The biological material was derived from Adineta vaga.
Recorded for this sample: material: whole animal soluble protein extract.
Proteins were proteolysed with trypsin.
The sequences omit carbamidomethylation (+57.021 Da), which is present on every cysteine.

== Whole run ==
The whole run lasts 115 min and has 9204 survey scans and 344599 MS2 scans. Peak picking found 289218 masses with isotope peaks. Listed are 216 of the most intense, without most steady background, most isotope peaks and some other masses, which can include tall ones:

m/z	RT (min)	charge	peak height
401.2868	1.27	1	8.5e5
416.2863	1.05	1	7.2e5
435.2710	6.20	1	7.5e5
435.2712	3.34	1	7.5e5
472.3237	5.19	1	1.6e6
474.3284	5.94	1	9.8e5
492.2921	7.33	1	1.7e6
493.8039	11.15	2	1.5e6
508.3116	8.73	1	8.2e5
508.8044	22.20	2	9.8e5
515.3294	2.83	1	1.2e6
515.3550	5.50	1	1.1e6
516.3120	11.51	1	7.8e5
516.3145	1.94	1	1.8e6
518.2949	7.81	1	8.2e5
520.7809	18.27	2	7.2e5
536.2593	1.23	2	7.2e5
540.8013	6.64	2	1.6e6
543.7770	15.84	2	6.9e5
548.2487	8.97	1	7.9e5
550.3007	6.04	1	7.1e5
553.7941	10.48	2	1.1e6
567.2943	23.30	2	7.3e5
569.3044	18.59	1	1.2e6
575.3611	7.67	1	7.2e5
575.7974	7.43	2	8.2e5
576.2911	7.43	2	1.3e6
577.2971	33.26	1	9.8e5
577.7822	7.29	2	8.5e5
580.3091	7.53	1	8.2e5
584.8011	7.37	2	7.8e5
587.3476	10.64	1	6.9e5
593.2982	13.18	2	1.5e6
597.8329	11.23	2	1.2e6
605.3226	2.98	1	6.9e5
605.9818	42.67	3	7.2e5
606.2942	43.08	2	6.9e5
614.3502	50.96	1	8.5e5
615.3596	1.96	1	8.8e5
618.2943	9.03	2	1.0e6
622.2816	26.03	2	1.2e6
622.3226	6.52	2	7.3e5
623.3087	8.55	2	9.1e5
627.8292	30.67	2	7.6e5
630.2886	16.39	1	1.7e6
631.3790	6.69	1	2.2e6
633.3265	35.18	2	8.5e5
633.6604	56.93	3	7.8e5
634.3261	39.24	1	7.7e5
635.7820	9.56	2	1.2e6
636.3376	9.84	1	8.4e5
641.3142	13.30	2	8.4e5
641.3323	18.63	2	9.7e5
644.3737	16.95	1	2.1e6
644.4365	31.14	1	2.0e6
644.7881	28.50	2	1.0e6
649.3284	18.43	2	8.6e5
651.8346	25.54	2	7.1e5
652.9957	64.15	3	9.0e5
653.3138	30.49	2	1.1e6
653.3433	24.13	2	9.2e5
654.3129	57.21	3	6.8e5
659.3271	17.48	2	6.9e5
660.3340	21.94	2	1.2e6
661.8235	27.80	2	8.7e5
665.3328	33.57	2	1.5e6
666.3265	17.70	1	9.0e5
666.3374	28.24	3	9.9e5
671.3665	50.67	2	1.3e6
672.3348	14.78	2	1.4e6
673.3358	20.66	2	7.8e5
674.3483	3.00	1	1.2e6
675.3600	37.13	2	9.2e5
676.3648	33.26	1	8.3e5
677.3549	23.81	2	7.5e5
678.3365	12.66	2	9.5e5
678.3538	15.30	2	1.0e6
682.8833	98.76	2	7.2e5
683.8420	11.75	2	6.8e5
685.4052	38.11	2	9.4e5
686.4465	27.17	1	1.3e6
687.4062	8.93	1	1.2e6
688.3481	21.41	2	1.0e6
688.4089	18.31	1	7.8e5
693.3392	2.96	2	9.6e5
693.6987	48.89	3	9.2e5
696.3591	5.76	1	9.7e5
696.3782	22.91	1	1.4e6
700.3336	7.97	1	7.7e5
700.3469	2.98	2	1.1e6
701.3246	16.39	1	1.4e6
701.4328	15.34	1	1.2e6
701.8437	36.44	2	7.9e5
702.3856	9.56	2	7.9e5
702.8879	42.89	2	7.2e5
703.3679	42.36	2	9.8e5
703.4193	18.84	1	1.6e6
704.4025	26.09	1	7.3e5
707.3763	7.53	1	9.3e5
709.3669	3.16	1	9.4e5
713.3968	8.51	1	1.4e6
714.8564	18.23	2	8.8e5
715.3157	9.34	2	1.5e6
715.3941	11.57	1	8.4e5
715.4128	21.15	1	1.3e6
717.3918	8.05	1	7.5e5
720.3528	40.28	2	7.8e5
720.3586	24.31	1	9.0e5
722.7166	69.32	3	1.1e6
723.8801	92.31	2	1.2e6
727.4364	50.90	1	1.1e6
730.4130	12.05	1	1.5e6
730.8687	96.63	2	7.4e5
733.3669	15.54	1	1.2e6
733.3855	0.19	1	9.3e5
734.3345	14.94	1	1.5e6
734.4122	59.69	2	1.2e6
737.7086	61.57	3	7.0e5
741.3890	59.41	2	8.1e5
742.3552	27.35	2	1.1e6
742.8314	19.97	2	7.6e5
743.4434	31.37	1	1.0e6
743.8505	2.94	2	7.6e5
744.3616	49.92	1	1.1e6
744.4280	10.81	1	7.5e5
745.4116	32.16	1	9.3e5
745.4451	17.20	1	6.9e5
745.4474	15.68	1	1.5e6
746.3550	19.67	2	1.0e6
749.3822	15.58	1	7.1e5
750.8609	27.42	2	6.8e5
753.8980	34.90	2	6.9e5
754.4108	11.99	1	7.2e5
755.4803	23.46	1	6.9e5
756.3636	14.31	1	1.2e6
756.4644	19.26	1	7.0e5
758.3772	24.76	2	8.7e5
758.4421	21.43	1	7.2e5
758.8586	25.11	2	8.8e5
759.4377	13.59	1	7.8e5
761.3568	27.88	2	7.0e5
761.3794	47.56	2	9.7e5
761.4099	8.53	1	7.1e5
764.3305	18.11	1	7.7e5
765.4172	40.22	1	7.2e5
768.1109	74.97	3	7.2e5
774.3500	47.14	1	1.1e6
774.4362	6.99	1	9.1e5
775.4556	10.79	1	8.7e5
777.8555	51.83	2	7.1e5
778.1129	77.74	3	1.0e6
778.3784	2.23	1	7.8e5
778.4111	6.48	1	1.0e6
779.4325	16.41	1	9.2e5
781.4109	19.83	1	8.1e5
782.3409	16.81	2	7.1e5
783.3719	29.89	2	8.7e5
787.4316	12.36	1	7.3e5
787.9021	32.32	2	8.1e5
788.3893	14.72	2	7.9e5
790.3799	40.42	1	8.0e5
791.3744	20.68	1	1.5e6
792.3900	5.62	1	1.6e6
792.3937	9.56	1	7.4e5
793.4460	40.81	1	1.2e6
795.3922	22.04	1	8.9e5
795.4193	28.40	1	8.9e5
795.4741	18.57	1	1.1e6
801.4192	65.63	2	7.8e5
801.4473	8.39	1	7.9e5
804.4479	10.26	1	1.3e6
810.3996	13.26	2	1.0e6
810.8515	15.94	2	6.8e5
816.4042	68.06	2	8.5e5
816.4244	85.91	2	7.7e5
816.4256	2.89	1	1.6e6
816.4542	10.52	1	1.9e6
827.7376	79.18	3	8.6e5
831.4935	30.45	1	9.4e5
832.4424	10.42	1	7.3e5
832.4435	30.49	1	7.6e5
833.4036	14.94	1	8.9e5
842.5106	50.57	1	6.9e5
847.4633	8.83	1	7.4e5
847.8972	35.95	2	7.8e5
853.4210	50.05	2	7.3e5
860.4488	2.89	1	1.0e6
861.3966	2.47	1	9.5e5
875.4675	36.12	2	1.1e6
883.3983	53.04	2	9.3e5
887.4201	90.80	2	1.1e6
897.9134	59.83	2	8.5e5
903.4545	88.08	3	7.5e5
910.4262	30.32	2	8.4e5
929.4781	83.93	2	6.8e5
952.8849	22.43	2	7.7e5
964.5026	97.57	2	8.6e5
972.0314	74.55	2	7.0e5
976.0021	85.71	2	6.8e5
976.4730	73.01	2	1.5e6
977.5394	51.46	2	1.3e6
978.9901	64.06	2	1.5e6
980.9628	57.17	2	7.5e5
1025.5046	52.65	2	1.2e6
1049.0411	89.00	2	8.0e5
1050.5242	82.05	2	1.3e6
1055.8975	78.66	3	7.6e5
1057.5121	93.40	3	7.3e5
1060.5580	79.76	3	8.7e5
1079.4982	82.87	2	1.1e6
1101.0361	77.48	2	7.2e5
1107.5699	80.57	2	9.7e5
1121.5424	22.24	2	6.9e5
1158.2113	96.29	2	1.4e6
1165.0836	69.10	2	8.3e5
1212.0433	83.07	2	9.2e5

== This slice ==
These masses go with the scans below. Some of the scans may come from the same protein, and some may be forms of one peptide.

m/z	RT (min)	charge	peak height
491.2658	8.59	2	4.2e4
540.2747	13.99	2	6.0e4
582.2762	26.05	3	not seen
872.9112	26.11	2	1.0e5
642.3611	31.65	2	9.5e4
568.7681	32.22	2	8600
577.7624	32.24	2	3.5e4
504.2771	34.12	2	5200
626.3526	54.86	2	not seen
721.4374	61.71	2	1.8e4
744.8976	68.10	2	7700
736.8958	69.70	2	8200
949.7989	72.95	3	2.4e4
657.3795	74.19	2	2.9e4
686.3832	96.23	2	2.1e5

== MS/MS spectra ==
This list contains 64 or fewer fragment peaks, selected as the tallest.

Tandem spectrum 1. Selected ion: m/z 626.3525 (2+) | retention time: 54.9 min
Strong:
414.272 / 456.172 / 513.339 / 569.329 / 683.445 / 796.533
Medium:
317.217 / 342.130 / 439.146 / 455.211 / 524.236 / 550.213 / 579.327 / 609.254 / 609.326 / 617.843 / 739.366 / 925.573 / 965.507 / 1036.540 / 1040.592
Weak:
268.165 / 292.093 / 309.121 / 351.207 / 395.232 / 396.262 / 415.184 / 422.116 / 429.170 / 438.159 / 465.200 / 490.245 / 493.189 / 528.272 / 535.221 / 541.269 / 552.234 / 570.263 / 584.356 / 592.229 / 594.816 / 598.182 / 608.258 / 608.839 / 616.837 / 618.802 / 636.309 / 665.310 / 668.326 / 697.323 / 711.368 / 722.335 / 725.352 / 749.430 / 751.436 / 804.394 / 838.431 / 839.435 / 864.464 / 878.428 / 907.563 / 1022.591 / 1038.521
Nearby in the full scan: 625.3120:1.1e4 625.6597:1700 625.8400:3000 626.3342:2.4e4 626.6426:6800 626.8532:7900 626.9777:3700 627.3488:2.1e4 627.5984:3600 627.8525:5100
Fragment ions: nothing assigned
Best hit: unidentified

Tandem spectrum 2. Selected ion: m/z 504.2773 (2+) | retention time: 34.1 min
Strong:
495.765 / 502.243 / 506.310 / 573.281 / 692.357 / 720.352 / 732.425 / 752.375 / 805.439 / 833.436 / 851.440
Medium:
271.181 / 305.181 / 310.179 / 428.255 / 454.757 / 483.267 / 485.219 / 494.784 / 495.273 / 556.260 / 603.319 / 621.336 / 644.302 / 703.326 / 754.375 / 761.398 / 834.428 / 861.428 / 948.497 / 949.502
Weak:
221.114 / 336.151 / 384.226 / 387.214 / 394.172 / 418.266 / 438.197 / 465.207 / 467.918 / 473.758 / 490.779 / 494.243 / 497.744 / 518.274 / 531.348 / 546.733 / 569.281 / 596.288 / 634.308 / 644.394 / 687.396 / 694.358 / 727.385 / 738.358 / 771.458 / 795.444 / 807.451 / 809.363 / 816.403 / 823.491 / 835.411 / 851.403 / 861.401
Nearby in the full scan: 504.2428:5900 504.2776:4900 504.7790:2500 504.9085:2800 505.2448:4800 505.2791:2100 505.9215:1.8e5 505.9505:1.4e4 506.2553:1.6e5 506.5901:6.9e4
Fragment ions: 506.310 y4, 621.336 y5, 752.375 y6, 851.440 y7, 387.214 b3, 502.243 b4, 573.281 b5, 720.352 b6, 833.436 b7, 271.181 y2-NH3, 603.319 y5-H2O, 834.428 y7-NH3, 485.219 b4-NH3, 556.260 b5-NH3, 703.326 b6-NH3, 816.403 b7-NH3, 692.357 a6, 805.439 a7, 495.273 p-H2O²⁺, 495.765 p-NH3²⁺
Best hit: RVMDAFLR
How sure: high

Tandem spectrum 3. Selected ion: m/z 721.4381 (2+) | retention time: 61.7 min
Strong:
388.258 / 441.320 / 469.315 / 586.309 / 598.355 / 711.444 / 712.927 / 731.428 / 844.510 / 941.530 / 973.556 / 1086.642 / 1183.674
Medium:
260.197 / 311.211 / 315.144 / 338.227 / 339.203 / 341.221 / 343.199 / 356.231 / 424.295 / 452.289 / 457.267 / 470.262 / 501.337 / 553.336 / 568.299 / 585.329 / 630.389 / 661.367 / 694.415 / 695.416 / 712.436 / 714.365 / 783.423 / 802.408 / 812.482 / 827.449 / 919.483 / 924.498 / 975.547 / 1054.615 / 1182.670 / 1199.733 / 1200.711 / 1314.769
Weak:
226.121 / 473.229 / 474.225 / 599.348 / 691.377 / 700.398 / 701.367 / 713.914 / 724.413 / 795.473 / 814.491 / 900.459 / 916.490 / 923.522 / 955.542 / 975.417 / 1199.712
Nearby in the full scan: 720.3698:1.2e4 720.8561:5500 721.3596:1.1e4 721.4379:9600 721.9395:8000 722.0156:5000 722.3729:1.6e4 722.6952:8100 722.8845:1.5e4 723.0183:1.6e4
Fragment ions: 260.197 y2, 388.258 y3, 501.337 y4, 630.389 y5, 731.428 y6, 844.510 y7, 973.556 y8, 1086.642 y9, 1199.733 y10, 356.231 b3, 469.315 b4, 598.355 b5, 711.444 b6, 812.482 b7, 941.530 b8, 1054.615 b9, 1182.670 b10, 955.542 y8-H2O, 226.121 b2-NH3, 339.203 b3-NH3, 452.289 b4-NH3, 694.415 b6-NH3, 795.473 b7-NH3, 923.522 b8-H2O, 924.498 b8-NH3, 441.320 a4, 712.436 p-H2O²⁺, 712.927 p-NH3²⁺, 457.267 int. IELT, 470.262 int. NLIE
Best hit: KNLIELTELQIK
How sure: high

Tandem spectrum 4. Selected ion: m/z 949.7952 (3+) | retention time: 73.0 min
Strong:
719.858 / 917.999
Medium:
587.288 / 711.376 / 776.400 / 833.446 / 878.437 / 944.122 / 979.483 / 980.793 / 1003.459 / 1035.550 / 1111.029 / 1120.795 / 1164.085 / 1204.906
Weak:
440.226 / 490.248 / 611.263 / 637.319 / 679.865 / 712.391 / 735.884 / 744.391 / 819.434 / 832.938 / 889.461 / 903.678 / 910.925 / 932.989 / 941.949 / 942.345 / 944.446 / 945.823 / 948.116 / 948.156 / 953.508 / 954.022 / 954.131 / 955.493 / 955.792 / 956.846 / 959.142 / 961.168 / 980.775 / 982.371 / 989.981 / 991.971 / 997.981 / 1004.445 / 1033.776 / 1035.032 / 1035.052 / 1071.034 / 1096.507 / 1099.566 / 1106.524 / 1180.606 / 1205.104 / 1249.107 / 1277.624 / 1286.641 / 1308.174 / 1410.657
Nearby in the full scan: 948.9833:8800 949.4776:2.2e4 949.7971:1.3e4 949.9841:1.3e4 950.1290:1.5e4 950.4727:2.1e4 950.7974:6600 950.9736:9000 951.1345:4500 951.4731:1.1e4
Fragment ions: 587.288 y10²⁺, 719.858 y13²⁺, 776.400 y14²⁺, 832.938 y15²⁺, 917.999 y17²⁺, 953.508 y18²⁺, 1035.052 y19²⁺, 1099.566 y20²⁺, 1164.085 y21²⁺, 942.345 b7, 944.122 p-NH3³⁺, 1035.550 y19²⁺ M+1
Best hit: YNENEEYAGLIIPPAPPRPDFDSSR
How sure: fairly high

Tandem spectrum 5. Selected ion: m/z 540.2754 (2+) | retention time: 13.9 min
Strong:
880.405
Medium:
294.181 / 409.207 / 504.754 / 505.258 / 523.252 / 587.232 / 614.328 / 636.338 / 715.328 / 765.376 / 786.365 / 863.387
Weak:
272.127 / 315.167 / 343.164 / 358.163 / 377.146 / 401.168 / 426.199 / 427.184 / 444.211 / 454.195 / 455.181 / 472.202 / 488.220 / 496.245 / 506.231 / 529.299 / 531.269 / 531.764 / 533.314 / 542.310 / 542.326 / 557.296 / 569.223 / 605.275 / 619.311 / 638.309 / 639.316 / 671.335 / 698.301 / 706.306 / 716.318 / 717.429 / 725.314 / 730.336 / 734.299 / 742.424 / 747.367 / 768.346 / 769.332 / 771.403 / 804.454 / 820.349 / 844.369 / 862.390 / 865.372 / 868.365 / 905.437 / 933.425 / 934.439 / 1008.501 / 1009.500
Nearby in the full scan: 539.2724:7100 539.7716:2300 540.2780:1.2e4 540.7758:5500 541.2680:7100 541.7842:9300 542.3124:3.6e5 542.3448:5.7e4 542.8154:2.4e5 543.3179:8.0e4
Fragment ions: 294.181 y2, 409.207 y3, 523.252 y4, 636.338 y5, 765.376 y6, 880.405 y7, 1008.501 y8, 504.754 y8²⁺, 315.167 b3, 444.211 b4, 557.296 b5, 671.335 b6, 786.365 b7, 933.425 b8, 506.231 y4-NH3, 619.311 y5-NH3, 747.367 y6-H2O, 862.390 y7-H2O, 863.387 y7-NH3, 496.245 y8-NH3²⁺, 426.199 b4-H2O, 427.184 b4-NH3, 768.346 b7-H2O, 769.332 b7-NH3, 529.299 a5, 905.437 a8, 531.269 p-H2O²⁺, 531.764 p-NH3²⁺, 343.164 int. LND, 358.163 int. DEL, 377.146 int. NDF, 472.202 int. DELN, 505.258 y8²⁺ M+1, 1009.500 y8 M+1
Best hit: AKDELNDFK
How sure: high

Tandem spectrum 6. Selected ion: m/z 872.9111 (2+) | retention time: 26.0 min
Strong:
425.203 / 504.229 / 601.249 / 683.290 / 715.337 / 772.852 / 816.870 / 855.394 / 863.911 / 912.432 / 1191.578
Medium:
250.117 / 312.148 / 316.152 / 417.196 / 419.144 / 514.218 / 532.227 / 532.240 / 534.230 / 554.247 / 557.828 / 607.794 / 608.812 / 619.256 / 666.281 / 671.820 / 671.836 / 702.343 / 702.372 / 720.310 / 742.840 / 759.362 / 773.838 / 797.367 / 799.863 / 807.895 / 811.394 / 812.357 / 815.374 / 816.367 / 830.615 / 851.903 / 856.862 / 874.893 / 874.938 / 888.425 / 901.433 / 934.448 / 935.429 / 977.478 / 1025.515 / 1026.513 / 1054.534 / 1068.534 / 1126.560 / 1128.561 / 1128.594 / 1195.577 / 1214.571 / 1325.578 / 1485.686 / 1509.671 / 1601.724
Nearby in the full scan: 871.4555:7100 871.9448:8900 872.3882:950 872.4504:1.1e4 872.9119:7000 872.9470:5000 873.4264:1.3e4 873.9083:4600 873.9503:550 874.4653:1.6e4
Fragment ions: 425.203 y3, 554.247 y4, 683.290 y5, 811.394 y6, 912.432 y7, 1025.515 y8, 1126.560 y9, 671.820 y11²⁺, 715.337 y12²⁺, 772.852 y13²⁺, 816.367 y14²⁺, 316.152 b3, 532.227 b5, 619.256 b6, 720.310 b7, 934.448 b9, 1191.578 b11, 799.863 b14²⁺, 1195.577 y10-H2O, 514.218 b5-H2O, 601.249 b6-H2O, 815.374 b8-H2O, 504.229 a5, 863.911 p-H2O²⁺, 419.144 int. SDSE, 1026.513 y8 M+1
Best hit: LSDSESTLTKEEYDK
How sure: high

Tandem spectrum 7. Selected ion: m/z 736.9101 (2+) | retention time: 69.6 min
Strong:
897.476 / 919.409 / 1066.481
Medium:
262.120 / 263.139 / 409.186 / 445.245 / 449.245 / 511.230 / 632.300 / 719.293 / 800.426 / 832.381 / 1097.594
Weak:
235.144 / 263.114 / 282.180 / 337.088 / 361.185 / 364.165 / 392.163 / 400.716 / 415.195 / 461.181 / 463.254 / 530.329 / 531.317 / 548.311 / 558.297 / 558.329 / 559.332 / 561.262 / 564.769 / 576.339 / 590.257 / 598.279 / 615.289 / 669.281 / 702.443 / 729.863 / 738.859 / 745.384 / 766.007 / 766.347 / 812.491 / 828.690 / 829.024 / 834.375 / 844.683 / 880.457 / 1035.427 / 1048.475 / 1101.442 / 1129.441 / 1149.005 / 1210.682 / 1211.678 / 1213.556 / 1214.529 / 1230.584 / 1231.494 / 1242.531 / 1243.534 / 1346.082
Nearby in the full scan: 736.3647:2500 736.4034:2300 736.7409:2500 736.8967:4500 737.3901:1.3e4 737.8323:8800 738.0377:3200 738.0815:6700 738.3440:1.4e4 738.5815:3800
Fragment ions: 800.426 y7, 400.716 y7²⁺, 897.476 y8, 449.245 y8²⁺, 1097.594 y10, 1210.682 y11, 263.139 b2, 463.254 b4, 576.339 b5, 880.457 y8-NH3, 445.245 b4-H2O, 558.329 b5-H2O, 235.144 a2, 1211.678 y11 M+1
Best hit: YVISLPPLTNAER
How sure: fairly high

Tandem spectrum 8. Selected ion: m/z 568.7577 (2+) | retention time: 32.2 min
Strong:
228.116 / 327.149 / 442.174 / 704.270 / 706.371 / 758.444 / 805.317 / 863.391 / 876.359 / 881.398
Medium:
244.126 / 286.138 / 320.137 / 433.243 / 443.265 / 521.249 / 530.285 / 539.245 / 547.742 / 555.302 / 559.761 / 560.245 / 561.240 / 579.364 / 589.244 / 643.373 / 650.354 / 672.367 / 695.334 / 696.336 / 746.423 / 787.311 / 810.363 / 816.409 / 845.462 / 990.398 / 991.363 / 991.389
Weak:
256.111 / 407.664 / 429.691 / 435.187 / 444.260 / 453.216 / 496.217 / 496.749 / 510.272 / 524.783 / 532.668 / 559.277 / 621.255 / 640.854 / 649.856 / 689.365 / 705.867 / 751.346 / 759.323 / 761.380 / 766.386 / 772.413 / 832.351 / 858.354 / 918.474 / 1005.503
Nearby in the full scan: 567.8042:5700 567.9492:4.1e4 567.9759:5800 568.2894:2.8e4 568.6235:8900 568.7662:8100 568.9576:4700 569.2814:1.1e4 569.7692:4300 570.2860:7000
Fragment ions: nothing assigned
Best hit: no peptide assigned

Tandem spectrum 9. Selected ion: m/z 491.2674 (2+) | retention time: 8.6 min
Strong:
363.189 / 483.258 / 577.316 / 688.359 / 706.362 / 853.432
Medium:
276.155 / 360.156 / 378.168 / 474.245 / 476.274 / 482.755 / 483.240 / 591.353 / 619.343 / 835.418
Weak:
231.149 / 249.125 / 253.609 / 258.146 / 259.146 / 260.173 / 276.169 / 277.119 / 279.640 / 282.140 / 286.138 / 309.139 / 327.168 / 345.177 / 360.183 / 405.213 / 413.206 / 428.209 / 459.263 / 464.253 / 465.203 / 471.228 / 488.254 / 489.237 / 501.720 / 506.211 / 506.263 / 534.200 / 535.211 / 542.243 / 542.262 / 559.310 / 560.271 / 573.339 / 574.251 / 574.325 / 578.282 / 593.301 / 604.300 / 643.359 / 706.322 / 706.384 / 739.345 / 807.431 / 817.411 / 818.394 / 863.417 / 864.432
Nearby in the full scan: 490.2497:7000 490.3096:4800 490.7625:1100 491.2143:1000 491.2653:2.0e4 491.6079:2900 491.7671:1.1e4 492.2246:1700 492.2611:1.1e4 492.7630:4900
Fragment ions: 276.155 y2, 363.189 y3, 476.274 y4, 577.316 y5, 706.362 y6, 853.432 y7, 276.169 b2, 405.213 b3, 506.263 b4, 619.343 b5, 706.384 b6, 835.418 b7, 258.146 y2-H2O, 345.177 y3-H2O, 559.310 y5-H2O, 259.146 b2-NH3, 488.254 b4-H2O, 489.237 b4-NH3, 688.359 b6-H2O, 817.411 b7-H2O, 818.394 b7-NH3, 591.353 a5, 482.755 p-NH3²⁺, 249.125 int. FE-CO, 277.119 int. FE, 360.156 int. FET-H2O, 378.168 int. FET, 483.258 p-NH3²⁺ M+1
Best hit: KFETISEK
How sure: high

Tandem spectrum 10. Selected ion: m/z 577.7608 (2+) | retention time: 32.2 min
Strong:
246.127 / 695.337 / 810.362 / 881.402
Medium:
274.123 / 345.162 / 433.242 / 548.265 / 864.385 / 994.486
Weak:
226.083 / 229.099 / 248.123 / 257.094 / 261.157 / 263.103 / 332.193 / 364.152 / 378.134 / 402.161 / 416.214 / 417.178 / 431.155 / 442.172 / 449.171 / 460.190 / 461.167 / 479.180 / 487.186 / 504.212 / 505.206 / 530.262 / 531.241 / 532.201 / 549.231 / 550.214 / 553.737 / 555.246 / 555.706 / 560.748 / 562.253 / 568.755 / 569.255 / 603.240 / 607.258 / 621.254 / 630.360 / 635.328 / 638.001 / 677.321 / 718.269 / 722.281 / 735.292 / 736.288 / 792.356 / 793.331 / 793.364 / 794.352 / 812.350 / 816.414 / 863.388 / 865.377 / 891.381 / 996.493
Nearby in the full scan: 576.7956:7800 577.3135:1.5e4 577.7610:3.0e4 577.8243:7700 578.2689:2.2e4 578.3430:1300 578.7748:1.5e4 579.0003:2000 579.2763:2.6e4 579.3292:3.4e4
Fragment ions: 261.157 y2, 332.193 y3, 433.242 y4, 548.265 y5, 695.337 y6, 810.362 y7, 881.402 y8, 994.486 y9, 274.123 b2, 345.162 b3, 460.190 b4, 607.258 b5, 722.281 b6, 416.214 y4-NH3, 530.262 y5-H2O, 531.241 y5-NH3, 677.321 y6-H2O, 792.356 y7-H2O, 793.331 y7-NH3, 863.388 y8-H2O, 864.385 y8-NH3, 442.172 b4-H2O, 246.127 a2, 568.755 p-H2O²⁺, 569.255 p-NH3²⁺, 263.103 int. DF, 364.152 int. FDT, 402.161 int. DTAN, 449.171 int. ADFD, 479.180 int. DFDT
Best hit: CLADFDTANK
How sure: high

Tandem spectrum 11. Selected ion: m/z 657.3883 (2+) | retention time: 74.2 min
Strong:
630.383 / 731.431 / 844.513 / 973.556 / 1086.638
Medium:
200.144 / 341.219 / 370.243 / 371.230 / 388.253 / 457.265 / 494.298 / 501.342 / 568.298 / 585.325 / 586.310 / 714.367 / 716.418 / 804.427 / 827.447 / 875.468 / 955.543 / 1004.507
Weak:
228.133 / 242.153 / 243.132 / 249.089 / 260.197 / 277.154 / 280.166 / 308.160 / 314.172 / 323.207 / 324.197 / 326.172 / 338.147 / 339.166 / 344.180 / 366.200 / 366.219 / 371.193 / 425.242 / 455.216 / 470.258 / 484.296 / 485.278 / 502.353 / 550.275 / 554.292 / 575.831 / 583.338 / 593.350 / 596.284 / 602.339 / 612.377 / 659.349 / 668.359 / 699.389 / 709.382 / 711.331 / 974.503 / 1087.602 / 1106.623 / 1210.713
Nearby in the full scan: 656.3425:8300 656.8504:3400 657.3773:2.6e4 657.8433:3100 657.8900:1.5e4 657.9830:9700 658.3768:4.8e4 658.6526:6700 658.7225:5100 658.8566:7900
Compared with scan 3, the neutral mass is about 128.10 Da lighter. The peaks in common include scan 3's y2, y3, y4, y5, y6, y7, y8 and y9. Moved by the same mass: that scan's b3 to 228.133 (b2 here), b4 to 341.219 (b3 here), b5 to 470.258 (b4 here), b6 to 583.338 (b5 here).
Fragment ions: 260.197 y2, 388.253 y3, 501.342 y4, 630.383 y5, 731.431 y6, 366.219 y6²⁺, 844.513 y7, 973.556 y8, 1086.638 y9, 228.133 b2, 341.219 b3, 470.258 b4, 583.338 b5, 370.243 y3-H2O, 371.230 y3-NH3, 612.377 y5-H2O, 955.543 y8-H2O, 323.207 b3-H2O, 324.197 b3-NH3, 243.132 int. IE, 326.172 int. ELT-H2O, 344.180 int. ELT, 371.193 int. ELQ, 457.265 int. IELT
Best hit: NLIELTELQIK
How sure: high

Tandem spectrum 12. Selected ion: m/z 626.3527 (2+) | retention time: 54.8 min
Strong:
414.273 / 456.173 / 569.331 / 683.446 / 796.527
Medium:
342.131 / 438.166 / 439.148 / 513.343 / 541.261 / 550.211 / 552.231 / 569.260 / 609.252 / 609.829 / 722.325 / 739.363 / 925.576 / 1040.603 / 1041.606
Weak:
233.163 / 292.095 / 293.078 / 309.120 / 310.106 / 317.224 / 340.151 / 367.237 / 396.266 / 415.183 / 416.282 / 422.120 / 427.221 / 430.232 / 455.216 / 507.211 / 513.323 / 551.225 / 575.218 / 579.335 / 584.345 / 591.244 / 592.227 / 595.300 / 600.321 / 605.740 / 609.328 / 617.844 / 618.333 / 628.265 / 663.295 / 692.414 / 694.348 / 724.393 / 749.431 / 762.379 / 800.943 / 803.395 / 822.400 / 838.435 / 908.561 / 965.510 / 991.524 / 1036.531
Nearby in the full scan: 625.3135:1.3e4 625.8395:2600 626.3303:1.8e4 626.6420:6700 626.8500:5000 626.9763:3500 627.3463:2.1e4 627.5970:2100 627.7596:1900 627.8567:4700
Fragment ions: nothing assigned
Best hit: unknown

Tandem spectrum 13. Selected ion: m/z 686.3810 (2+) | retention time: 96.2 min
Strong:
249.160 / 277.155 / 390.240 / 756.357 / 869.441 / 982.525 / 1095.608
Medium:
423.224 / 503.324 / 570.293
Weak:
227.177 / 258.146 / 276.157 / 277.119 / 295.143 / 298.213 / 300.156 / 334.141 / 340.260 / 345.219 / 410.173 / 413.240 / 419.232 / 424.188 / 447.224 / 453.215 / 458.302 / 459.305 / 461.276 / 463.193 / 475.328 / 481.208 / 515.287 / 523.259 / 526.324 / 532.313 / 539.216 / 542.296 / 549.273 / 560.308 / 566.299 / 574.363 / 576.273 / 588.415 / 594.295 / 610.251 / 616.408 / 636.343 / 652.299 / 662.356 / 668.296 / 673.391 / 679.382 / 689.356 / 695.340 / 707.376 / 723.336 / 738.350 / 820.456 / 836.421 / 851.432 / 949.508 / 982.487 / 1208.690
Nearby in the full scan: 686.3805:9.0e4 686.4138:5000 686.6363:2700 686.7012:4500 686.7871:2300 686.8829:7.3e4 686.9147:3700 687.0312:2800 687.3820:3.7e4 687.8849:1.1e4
Fragment ions: 276.157 y2, 423.224 y3, 570.293 y4, 756.357 y6, 869.441 y7, 982.525 y8, 1095.608 y9, 1208.690 y10, 277.155 b2, 390.240 b3, 503.324 b4, 616.408 b5, 258.146 y2-H2O, 668.296 y5-NH3, 738.350 y6-H2O, 851.432 y7-H2O, 249.160 a2, 475.328 a4, 588.415 a5, 227.177 int. LL, 277.119 int. FE, 295.143 int. FF, 298.213 int. LLA, 300.156 int. LAD, 334.141 int. ADF, 340.260 int. LLL, 410.173 int. DFF, 413.240 int. LLAD, 424.188 int. FFE, 447.224 int. LADF, 481.208 int. ADFF, 539.216 int. DFFE
Best hit: YLLLLADFFEK
How sure: high

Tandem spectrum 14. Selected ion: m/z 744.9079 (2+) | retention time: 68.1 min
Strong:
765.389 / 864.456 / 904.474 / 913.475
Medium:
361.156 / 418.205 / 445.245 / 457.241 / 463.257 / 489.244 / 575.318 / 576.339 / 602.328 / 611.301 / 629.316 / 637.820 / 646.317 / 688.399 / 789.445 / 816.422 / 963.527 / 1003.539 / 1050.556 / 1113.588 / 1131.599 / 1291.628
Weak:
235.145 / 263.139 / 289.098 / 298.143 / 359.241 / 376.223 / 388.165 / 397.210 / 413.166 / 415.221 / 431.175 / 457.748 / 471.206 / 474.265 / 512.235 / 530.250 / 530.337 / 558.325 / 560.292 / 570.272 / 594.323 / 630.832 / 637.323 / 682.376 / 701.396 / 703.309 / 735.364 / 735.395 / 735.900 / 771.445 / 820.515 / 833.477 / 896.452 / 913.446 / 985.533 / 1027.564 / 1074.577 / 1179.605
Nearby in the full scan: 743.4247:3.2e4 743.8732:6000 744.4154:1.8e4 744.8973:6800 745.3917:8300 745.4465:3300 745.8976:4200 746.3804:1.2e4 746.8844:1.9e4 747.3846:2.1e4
Relative to scan 7, the neutral mass is about 16.00 Da heavier. The peaks in common include that scan's b2, b4 and b5. Moved by the same mass, divided by the ion's charge: scan 7's y7 to 816.422, y8 to 913.475, y8²⁺ to 457.241, y10 to 1113.588.
Fragment ions: 489.244 y4, 816.422 y7, 913.475 y8, 457.241 y8²⁺, 1113.588 y10, 263.139 b2, 376.223 b3, 463.257 b4, 576.339 b5, 896.452 y8-NH3, 445.245 b4-H2O, 558.325 b5-H2O, 235.145 a2, 735.900 p-H2O²⁺
Best hit: YVISLPP(ox)LTNAER
How sure: medium

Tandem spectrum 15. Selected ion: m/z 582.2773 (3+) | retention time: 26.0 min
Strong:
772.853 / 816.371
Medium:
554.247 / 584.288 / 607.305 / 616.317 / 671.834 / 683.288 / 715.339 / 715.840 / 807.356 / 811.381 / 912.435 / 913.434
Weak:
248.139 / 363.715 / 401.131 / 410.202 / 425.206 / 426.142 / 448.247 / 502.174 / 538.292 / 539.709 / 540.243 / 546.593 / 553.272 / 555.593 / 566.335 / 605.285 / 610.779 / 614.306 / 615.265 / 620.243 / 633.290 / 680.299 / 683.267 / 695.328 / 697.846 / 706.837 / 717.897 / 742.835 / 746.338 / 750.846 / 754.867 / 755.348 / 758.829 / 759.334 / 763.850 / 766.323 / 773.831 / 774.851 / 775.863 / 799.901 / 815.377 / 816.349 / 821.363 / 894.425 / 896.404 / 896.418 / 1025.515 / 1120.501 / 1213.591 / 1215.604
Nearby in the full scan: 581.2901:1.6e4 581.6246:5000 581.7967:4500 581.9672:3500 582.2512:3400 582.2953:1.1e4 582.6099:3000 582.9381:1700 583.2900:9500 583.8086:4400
The same neutral mass as scan 6, at another charge and at about the same time. The peaks in common include that scan's y5, y6, y7, y8, y11²⁺, y12²⁺, y13²⁺ and y14²⁺.
Fragment ions: 425.206 y3, 554.247 y4, 683.288 y5, 811.381 y6, 912.435 y7, 1025.515 y8, 1213.591 y10, 607.305 y10²⁺, 671.834 y11²⁺, 715.339 y12²⁺, 772.853 y13²⁺, 816.371 y14²⁺, 894.425 y7-H2O, 706.837 y12-NH3²⁺, 763.850 y13-H2O²⁺, 807.356 y14-H2O²⁺, 815.377 b8-H2O, 715.840 y12²⁺ M+1
Best hit: LSDSESTLTKEEYDK
How sure: high

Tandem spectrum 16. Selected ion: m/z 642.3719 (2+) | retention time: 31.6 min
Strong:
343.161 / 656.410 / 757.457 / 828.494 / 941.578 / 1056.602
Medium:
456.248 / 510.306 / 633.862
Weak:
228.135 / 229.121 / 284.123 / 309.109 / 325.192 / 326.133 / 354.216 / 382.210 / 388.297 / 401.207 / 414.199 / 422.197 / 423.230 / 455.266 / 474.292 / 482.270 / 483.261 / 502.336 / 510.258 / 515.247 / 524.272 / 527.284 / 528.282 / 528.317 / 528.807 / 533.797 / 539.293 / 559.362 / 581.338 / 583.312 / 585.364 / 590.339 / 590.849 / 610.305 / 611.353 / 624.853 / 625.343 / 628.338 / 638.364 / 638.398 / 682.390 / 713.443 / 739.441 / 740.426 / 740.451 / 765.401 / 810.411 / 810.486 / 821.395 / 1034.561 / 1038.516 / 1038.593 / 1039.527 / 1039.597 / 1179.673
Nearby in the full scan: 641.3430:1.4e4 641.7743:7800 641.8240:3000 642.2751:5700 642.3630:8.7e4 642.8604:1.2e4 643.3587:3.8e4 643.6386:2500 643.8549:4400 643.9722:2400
Fragment ions: nothing assigned
Best hit: no reliable match

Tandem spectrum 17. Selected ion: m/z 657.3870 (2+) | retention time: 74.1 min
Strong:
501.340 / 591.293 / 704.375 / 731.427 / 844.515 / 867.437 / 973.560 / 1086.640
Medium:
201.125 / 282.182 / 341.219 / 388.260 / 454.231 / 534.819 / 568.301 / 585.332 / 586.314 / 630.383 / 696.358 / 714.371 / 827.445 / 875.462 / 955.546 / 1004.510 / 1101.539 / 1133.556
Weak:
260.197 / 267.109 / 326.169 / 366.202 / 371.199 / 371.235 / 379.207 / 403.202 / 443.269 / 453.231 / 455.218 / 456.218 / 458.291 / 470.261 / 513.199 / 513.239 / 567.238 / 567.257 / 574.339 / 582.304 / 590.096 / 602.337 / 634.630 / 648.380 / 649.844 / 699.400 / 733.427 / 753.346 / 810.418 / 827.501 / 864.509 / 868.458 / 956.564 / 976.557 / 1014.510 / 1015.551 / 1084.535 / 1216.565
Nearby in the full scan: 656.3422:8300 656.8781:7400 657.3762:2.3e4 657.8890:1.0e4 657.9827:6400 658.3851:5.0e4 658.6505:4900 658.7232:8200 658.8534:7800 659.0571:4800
Same precursor as scan 11 and at about the same time. Shared peaks include scan 11's y2, y3, y4, y5, y6, y7, y8 and y9.
Fragment ions: 260.197 y2, 388.260 y3, 501.340 y4, 630.383 y5, 731.427 y6, 844.515 y7, 973.560 y8, 1086.640 y9, 341.219 b3, 470.261 b4, 955.546 y8-H2O, 534.819 y9-H2O²⁺, 453.231 b4-NH3, 648.380 p-H2O²⁺
Best hit: NLIELTELQIK
How sure: high
Likely interfering peptide: VDSFYIGDMLR (2+), giving 591.293 y5, 704.375 y6, 867.437 y7, 1014.510 y8, 1101.539 y9, 1216.565 y10

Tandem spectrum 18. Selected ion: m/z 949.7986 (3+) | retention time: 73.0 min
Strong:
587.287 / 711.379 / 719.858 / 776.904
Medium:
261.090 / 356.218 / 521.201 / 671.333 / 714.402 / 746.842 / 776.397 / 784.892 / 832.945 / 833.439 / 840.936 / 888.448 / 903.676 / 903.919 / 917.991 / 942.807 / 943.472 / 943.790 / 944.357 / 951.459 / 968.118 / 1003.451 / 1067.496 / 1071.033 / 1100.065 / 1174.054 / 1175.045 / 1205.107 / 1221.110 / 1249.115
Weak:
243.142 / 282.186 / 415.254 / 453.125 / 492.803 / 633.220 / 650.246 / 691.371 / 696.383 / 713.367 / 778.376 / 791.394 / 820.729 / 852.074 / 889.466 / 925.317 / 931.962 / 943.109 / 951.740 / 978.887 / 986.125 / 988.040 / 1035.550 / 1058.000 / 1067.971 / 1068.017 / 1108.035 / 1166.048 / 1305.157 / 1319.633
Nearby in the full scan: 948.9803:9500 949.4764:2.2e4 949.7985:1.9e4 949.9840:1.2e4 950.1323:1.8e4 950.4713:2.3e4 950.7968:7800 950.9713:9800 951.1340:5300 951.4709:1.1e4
Same precursor as scan 4 and at about the same time. Recurring here: scan 4's y10²⁺, y13²⁺, y14²⁺, y15²⁺ and y17²⁺.
Fragment ions: 587.287 y10²⁺, 671.333 y12²⁺, 719.858 y13²⁺, 776.397 y14²⁺, 832.945 y15²⁺, 917.991 y17²⁺, 1221.110 y22²⁺, 521.201 b4, 650.246 b5, 261.090 b2-NH3, 633.220 b5-NH3, 925.317 b7-NH3, 943.790 p-H2O³⁺, 776.904 y14²⁺ M+1
Best hit: YNENEEYAGLIIPPAPPRPDFDSSR
How sure: fairly high

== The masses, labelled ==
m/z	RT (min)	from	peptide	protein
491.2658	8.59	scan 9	KFETISEK	PX domain-containing protein (A0A813TRZ6)
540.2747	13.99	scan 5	AKDELNDFK	PX domain-containing protein (A0A813TRZ6)
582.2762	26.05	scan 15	LSDSESTLTKEEYDK	PX domain-containing protein (A0A813TRZ6)
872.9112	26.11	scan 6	LSDSESTLTKEEYDK	PX domain-containing protein (A0A813TRZ6)
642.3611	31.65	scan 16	unknown	-
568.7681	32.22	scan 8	unknown	-
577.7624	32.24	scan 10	CLADFDTANK	PX domain-containing protein (A0A813TRZ6)
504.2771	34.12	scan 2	RVMDAFLR	B3/B4 tRNA-binding domain-containing protein (A0A813RU62)
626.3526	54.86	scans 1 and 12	unknown	-
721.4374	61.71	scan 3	KNLIELTELQIK	PX domain-containing protein (A0A813TRZ6)
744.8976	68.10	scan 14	YVISLPP(ox)LTNAER (uncertain)	B3/B4 tRNA-binding domain-containing protein (A0A813RU62), if the peptide is right
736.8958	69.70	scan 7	YVISLPPLTNAER	B3/B4 tRNA-binding domain-containing protein (A0A813RU62)
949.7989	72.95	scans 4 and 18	YNENEEYAGLIIPPAPPRPDFDSSR	PX domain-containing protein (A0A813TRZ6)
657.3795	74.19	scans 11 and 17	NLIELTELQIK	PX domain-containing protein (A0A813TRZ6)
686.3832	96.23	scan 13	YLLLLADFFEK	PX domain-containing protein (A0A813TRZ6)

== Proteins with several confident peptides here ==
- Scans 2 and 7: 2 peptides of B3/B4 tRNA-binding domain-containing protein (XAT740_LOCUS2404, A0A813RU62, Adineta ricciae). These scans cover residues 429-441 and 466-473 of its 538 residues. Scan 14 may belong here too.
- Scans 3, 4, 5, 6, 9, 10, 11, 13, 15, 17 and 18: 8 peptides of PX domain-containing protein (VCS650_LOCUS4876, A0A813TRZ6, Adineta steineri). These scans cover residues 233-257, 263-277, 419-429, 469-478, 503-519 and 528-539 of its 559 residues.